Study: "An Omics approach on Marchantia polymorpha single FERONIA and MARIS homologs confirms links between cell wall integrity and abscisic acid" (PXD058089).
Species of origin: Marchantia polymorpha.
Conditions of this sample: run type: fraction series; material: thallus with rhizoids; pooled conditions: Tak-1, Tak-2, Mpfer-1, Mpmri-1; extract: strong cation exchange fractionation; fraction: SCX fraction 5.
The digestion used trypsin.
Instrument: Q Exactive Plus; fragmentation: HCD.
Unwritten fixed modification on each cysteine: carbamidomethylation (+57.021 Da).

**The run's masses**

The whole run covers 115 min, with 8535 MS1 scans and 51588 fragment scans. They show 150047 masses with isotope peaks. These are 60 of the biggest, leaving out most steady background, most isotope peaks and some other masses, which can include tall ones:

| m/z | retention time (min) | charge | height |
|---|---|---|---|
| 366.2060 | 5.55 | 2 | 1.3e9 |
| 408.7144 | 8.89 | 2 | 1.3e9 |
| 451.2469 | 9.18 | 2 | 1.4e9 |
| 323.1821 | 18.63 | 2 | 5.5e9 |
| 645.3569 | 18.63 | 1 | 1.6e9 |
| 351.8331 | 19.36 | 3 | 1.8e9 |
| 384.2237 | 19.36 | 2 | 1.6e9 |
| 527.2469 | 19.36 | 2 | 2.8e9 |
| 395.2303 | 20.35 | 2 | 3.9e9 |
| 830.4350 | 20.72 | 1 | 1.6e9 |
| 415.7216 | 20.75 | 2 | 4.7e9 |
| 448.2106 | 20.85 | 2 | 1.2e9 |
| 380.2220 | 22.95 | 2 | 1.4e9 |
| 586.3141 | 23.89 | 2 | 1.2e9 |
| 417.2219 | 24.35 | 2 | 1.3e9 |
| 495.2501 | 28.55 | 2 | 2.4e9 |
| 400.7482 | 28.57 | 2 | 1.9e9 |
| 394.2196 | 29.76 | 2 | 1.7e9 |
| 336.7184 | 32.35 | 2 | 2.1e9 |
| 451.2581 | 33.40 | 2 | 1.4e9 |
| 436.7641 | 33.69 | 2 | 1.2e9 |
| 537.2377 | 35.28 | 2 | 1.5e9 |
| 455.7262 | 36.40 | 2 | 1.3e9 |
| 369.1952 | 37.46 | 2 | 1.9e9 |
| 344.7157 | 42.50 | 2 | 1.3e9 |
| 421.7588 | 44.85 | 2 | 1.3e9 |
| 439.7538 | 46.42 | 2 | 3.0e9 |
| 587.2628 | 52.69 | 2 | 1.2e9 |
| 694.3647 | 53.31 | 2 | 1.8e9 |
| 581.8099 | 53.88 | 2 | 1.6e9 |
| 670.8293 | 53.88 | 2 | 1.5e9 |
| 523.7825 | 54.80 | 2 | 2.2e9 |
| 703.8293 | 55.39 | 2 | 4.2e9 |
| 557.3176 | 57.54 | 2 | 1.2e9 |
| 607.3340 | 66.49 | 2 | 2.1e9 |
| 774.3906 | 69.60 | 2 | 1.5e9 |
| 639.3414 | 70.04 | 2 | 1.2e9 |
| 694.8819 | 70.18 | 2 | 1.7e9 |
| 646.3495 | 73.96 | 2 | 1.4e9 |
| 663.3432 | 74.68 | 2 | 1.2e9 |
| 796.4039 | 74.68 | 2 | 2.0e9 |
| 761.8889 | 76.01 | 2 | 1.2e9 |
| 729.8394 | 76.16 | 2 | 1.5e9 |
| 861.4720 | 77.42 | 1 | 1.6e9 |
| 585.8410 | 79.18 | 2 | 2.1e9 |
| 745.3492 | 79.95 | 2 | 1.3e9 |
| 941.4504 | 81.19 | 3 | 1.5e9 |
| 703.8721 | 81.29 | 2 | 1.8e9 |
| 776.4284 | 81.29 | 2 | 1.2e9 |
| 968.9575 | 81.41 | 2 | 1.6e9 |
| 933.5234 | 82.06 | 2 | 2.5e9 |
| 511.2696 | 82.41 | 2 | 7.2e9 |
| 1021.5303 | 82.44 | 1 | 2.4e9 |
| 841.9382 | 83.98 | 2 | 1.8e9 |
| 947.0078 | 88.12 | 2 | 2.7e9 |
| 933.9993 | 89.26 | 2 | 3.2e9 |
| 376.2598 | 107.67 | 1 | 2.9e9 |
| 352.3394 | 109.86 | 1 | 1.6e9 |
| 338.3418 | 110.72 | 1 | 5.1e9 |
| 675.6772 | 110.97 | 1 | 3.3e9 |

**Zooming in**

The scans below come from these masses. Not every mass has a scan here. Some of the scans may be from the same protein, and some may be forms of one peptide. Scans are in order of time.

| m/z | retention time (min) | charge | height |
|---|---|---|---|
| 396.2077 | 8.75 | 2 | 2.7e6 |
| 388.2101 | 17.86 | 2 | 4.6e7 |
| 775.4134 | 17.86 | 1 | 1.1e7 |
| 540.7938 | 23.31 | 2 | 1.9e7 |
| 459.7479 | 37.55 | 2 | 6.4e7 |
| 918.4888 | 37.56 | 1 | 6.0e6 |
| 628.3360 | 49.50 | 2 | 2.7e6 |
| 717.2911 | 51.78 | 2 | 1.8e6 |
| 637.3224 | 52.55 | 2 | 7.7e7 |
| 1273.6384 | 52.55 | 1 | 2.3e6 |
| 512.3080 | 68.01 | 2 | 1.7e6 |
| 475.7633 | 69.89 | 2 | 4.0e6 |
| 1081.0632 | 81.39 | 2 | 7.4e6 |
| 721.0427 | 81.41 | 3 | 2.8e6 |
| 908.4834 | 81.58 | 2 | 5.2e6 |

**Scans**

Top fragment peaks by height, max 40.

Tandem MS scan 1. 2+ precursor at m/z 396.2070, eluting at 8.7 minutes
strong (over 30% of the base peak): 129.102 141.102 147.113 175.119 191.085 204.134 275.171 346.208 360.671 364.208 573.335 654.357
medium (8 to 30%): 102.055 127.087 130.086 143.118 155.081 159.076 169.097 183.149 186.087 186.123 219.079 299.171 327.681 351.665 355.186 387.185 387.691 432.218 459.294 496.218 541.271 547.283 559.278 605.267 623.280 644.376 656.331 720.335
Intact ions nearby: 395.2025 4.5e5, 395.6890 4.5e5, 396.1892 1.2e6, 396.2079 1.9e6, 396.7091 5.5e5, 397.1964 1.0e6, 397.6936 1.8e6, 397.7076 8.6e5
Fragment ions:
ion	m/z
y1-H2O	129.102
y1-NH3	130.086
y1	147.113
b2-CH4SO	155.081
y2-H2O	186.123
a2	191.085
y2	204.134
b2	219.079
y3	275.171
ANI internal	299.171
y4	346.208
p-CH4SO++	364.208
p-NH3++	387.691
y5	459.294
y6	573.335
y7	644.376
Ranking:
1) M(ox)ANIAAGK [99%]
From: T-complex protein 1 subunit delta (Mp_6g14150, A0AAF6BRW2)

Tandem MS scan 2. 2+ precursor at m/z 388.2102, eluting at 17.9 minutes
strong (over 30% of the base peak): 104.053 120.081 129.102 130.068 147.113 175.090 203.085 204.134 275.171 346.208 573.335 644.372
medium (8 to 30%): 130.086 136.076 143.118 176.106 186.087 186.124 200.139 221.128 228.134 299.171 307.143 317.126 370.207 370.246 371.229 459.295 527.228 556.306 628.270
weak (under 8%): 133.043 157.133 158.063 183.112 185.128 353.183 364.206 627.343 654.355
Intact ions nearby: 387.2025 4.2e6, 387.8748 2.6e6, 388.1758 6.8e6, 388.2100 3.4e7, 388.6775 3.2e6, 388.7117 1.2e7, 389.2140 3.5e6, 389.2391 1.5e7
Against scan 1, this peptide measures about 15.99 Da lighter. The peaks in common include that scan's y1, y2, y3, y4, y5, y6 and y7. Shifted by that mass: scan 1's b2 to 203.085.
Fragment ions:
ion	m/z
imm M	104.053
y1-H2O	129.102
y1-NH3	130.086
y1	147.113
IA-CO internal	157.133
a2	175.090
IA internal	185.128
AN internal	186.087
y2-H2O	186.124
NI-CO internal	200.139
b2	203.085
y2	204.134
NI internal	228.134
y3	275.171
ANI internal	299.171
b3	317.126
y4	346.208
ANIA internal	370.207
y5	459.295
y6-NH3	556.306
y6	573.335
y7-NH3	627.343
y7	644.372
Ranking:
1) MANIAAGK [99%]
From: T-complex protein 1 subunit delta (Mp_6g14150, A0AAF6BRW2)

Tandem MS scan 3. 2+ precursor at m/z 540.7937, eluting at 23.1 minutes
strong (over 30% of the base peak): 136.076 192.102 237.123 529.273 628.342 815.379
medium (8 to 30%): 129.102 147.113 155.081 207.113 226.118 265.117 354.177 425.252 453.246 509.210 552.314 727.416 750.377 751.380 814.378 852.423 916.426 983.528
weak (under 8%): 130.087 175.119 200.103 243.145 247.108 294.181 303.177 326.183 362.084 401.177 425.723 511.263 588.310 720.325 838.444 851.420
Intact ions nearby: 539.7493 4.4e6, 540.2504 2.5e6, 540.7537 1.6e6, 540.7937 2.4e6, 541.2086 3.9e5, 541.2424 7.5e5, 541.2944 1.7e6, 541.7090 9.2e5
Fragment ions:
ion	m/z
y1-H2O	129.102
y1-NH3	130.087
y1	147.113
b2	155.081
b3	226.118
y3-H2O	243.145
a4	326.183
b4	354.177
a5	425.252
b5	453.246
y7	529.273
b6	552.314
y8	628.342
y9	727.416
y10-NH3	838.444
y12	983.528
Ranking:
1) PGAQVVPGGGGGK [99%]
From: T-complex protein 1 subunit delta (Mp_6g14150, A0AAF6BRW2)

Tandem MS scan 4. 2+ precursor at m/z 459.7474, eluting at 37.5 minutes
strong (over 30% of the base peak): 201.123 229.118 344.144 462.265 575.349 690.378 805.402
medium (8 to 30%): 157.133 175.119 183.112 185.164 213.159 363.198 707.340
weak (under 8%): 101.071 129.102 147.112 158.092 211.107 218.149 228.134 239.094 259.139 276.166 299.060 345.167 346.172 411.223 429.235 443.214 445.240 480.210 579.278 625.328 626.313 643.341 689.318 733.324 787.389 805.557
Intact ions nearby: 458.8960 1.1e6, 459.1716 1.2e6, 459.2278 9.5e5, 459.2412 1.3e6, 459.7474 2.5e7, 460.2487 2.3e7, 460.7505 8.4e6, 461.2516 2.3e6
Fragment ions:
ion	m/z
y1-NH3	158.092
y1	175.119
IV-CO internal	185.164
a2	201.123
b2-H2O	211.107
IV internal	213.159
b2	229.118
y2-NH3	259.139
y2	276.166
b3	344.144
y3-NH3	346.172
y3	363.198
DDIV internal	443.214
y4-NH3	445.240
y4	462.265
y5	575.349
y6	690.378
y7-H2O	787.389
y7	805.402
Ranking:
1) IDDIVSTR [99%]
From: T-complex protein 1 subunit delta (Mp_6g14150, A0AAF6BRW2)

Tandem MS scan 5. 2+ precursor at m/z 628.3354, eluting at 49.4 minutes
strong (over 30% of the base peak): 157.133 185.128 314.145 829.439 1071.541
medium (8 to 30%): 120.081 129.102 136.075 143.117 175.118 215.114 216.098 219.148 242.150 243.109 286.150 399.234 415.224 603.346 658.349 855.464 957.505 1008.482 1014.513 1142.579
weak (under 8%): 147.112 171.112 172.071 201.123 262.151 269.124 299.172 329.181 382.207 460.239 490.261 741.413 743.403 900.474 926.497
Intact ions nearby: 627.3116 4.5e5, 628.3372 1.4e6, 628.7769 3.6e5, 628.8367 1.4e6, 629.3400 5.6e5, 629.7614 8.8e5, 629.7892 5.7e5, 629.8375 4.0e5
Fragment ions:
ion	m/z
a2	157.133
GGG internal	172.071
y1	175.118
b2	185.128
b3	242.150
AGGG internal	243.109
y2	262.151
b4	299.172
y7++	415.224
y4	490.261
y5	603.346
y7	829.439
y8	900.474
y9	957.505
y10	1014.513
y11	1071.541
y12	1142.579
Ranking:
1) IAGGGAPEIEVSR [99%]
From: T-complex protein 1 subunit delta (Mp_6g14150, A0AAF6BRW2)

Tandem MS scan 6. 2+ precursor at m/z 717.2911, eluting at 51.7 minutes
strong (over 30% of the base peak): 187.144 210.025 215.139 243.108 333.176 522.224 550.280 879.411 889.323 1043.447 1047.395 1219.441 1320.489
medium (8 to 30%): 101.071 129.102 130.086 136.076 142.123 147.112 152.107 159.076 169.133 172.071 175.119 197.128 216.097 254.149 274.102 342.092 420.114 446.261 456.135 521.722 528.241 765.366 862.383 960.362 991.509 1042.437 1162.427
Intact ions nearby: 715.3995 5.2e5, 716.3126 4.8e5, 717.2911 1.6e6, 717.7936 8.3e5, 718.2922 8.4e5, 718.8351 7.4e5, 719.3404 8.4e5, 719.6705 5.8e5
Fragment ions: -
Ranking: none found

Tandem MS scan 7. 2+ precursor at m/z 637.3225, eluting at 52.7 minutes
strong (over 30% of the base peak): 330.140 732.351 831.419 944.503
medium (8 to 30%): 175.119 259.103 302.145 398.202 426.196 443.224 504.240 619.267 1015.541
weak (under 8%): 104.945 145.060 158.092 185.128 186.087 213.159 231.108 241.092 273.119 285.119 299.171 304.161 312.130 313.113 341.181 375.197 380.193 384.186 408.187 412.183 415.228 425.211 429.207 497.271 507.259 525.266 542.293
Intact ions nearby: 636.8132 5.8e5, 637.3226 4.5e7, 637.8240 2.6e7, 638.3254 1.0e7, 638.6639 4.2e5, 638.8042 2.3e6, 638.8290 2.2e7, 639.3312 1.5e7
Fragment ions:
ion	m/z
b2	145.060
y1-NH3	158.092
y1	175.119
AL internal	185.128
NA internal	186.087
LV internal	213.159
a3	231.108
b3-H2O	241.092
b3	259.103
SNA internal	273.119
NAL internal	299.171
a4	302.145
y2	304.161
b4-H2O	312.130
b4-NH3	313.113
b4	330.140
y3	375.197
a5	415.228
b5-H2O	425.211
b5-NH3	426.196
b5	443.224
y4	504.240
b6-NH3	525.266
b6	542.293
y5	619.267
y6	732.351
y7	831.419
y8	944.503
y9	1015.541
Ranking:
1) GSNALVLDEAER [99%]
From: T-complex protein 1 subunit delta (Mp_6g14150, A0AAF6BRW2)

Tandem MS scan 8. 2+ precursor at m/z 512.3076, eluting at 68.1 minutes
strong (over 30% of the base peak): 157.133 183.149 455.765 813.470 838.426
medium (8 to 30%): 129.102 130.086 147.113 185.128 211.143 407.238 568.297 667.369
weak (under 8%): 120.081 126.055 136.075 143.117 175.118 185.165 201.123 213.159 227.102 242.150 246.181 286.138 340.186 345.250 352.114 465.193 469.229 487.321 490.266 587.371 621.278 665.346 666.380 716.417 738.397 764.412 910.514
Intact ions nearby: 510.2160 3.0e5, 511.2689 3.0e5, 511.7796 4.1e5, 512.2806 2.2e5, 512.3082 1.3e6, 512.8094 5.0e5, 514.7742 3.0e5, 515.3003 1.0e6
Fragment ions:
ion	m/z
y1-H2O	129.102
y1-NH3	130.086
y1	147.113
a2	183.149
b2	211.143
PE internal	227.102
y2	246.181
PEL internal	340.186
y3	345.250
y7++	407.238
y8++	455.765
PELE internal	469.229
PELEV internal	568.297
y5	587.371
PPELEV internal	665.346
PELEVV internal	667.369
y6	716.417
y7	813.470
y8	910.514
Ranking:
1) LPPELEVVK [99%]
From: Uncharacterized protein (AXG93_3040s1270, A0A176VZU1)

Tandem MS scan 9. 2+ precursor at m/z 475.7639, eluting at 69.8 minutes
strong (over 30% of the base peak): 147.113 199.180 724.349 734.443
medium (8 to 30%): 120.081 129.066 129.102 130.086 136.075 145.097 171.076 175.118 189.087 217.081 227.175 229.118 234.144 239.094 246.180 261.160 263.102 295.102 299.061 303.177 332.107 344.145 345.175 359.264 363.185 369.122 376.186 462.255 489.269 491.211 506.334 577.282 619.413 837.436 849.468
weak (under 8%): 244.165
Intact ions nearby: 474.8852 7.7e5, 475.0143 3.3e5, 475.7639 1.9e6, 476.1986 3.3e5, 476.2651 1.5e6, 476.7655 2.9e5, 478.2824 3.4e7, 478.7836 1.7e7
Fragment ions:
ion	m/z
imm F	120.081
y1-H2O	129.102
y1-NH3	130.086
y1	147.113
a2	189.087
b2	217.081
y2	246.180
b3	332.107
DDI internal	344.145
y3	359.264
DIF internal	376.186
DDIF internal	491.211
y4	506.334
y5	619.413
y6	734.443
y7	849.468
Ranking:
1) TDDIFLVK [99%]
From: Erythroid differentiation-related factor 1 (AXG93_2318s1150, A0A176VN71)
Looks chimeric with: LLFDVESK (2+, m/z 475.76): b2 227.175, y2 234.144, y3 363.185, y4 462.255, b4 489.269, y5 577.282, y6 724.349, y7 837.436

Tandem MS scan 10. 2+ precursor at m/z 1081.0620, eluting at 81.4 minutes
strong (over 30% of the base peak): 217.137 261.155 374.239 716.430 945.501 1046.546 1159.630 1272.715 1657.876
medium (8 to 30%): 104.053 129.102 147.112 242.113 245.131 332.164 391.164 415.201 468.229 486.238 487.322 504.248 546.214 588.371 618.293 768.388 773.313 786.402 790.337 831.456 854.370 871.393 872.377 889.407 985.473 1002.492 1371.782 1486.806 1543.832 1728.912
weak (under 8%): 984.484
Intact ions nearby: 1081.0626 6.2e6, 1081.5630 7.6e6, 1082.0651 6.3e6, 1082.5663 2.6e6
Fragment ions:
ion	m/z
imm M	104.053
y1-H2O	129.102
y1	147.112
a2	217.137
b2	245.131
y2	261.155
b3	332.164
y3	374.239
b4-H2O	415.201
b5-H2O	486.238
y4	487.322
b5	504.248
y5	588.371
b6	618.293
y7	716.430
b8-NH3	773.313
b8	790.337
y8	831.456
b9-H2O	871.393
b9-NH3	872.377
b9	889.407
y9	945.501
b10-H2O	984.484
b10-NH3	985.473
b10	1002.492
y10	1046.546
y11	1159.630
y12	1272.715
y13	1371.782
y14	1486.806
y15	1543.832
y16	1657.876
y17	1728.912
Ranking:
1) MLSTANGDVIITNDGATILNK [99%]
From: T-complex protein 1 subunit delta (Mp_6g14150, A0AAF6BRW2)

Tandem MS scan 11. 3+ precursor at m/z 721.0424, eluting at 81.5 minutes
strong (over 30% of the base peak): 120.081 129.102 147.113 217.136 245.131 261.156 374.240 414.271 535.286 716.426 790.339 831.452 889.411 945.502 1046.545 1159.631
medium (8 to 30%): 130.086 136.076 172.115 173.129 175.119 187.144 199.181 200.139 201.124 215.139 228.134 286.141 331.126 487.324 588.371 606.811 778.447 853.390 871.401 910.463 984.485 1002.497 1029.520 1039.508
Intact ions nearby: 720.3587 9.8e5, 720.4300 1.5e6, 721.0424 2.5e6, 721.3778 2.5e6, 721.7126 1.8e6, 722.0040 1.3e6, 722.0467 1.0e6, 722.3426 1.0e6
Same neutral mass as scan 10, at another charge and at about the same time. Recurring here: that scan's y3, y4, y5, y7, y8, y9, y10 and y11.
Fragment ions:
ion	m/z
y1-H2O	129.102
y1-NH3	130.086
y1	147.113
LS-CO internal	173.129
IT-CO internal	187.144
LN-CO internal	200.139
LS internal	201.124
IT internal	215.139
a2	217.136
LN internal	228.134
b2	245.131
y2	261.156
TND internal	331.126
y3	374.240
y4	487.324
y5	588.371
y7	716.426
b8	790.339
y8	831.452
b9-H2O	871.401
b9	889.411
y9	945.502
b10-H2O	984.485
b10	1002.497
y10-NH3	1029.520
y10	1046.545
y11	1159.631
Ranking:
1) MLSTANGDVIITNDGATILNK [99%]
From: T-complex protein 1 subunit delta (Mp_6g14150, A0AAF6BRW2)

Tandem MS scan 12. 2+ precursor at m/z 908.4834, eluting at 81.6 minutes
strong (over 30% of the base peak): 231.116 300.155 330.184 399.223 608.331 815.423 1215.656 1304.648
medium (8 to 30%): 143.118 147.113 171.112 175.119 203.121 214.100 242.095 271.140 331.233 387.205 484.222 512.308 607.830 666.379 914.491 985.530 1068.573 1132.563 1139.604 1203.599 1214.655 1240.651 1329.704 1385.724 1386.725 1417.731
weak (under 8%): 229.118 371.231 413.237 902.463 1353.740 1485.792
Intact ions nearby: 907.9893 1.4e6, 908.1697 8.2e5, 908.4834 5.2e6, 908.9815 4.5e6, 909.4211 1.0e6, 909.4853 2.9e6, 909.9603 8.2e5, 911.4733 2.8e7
Fragment ions:
ion	m/z
a2	143.118
b2	171.112
y1	175.119
VE internal	229.118
b3	300.155
a4	371.231
b4	399.223
b5	512.308
b7-H2O	666.379
y7	815.423
b9	902.463
y8	914.491
y9	985.530
y10-CH4SO	1068.573
y10	1132.563
y11-CH4SO	1139.604
y11	1203.599
y12-CH4SO	1240.651
y12	1304.648
y13-CH4SO	1353.740
y13	1417.731
Ranking:
1) AVEVLTAM(ox)AVPVELSDR [99%]
From: T-complex protein 1 subunit delta (Mp_6g14150, A0AAF6BRW2)
Looks chimeric with: VMVVGNPCNTNALIALK (2+, m/z 907.49): y1 147.113, b2 231.116, b3 330.184, y3 331.233, y11 1214.655, y13 1385.724

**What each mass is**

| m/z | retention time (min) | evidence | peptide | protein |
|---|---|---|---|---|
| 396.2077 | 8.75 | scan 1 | M(ox)ANIAAGK | T-complex protein 1 subunit delta (A0AAF6BRW2) |
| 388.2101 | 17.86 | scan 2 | MANIAAGK | T-complex protein 1 subunit delta (A0AAF6BRW2) |
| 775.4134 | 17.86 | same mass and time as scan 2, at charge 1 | MANIAAGK | T-complex protein 1 subunit delta (A0AAF6BRW2) |
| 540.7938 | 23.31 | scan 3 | PGAQVVPGGGGGK | T-complex protein 1 subunit delta (A0AAF6BRW2) |
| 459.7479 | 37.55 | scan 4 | IDDIVSTR | T-complex protein 1 subunit delta (A0AAF6BRW2) |
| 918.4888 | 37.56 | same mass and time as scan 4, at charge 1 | IDDIVSTR | T-complex protein 1 subunit delta (A0AAF6BRW2) |
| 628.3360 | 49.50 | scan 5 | IAGGGAPEIEVSR | T-complex protein 1 subunit delta (A0AAF6BRW2) |
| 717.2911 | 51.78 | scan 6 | unknown | - |
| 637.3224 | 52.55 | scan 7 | GSNALVLDEAER | T-complex protein 1 subunit delta (A0AAF6BRW2) |
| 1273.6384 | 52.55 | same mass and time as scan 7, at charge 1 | GSNALVLDEAER | T-complex protein 1 subunit delta (A0AAF6BRW2) |
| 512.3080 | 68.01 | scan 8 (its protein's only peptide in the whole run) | LPPELEVVK | Uncharacterized protein (A0A176VZU1) (rests on one peptide) |
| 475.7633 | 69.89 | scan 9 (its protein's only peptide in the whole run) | TDDIFLVK | Erythroid differentiation-related factor 1 (A0A176VN71) (rests on one peptide) |
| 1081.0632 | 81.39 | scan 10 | MLSTANGDVIITNDGATILNK | T-complex protein 1 subunit delta (A0AAF6BRW2) |
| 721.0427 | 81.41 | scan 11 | MLSTANGDVIITNDGATILNK | T-complex protein 1 subunit delta (A0AAF6BRW2) |
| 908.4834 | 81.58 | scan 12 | AVEVLTAM(ox)AVPVELSDR | T-complex protein 1 subunit delta (A0AAF6BRW2) |

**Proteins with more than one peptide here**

- Scans 1, 2, 3, 4, 5, 7, 10, 11 and 12: 7 peptides of T-complex protein 1 subunit delta (Mp_6g14150, A0AAF6BRW2). These scans cover residues 2-14, 29-36, 54-74, 138-154, 387-398, 417-429 and 527-534 of its 534 residues.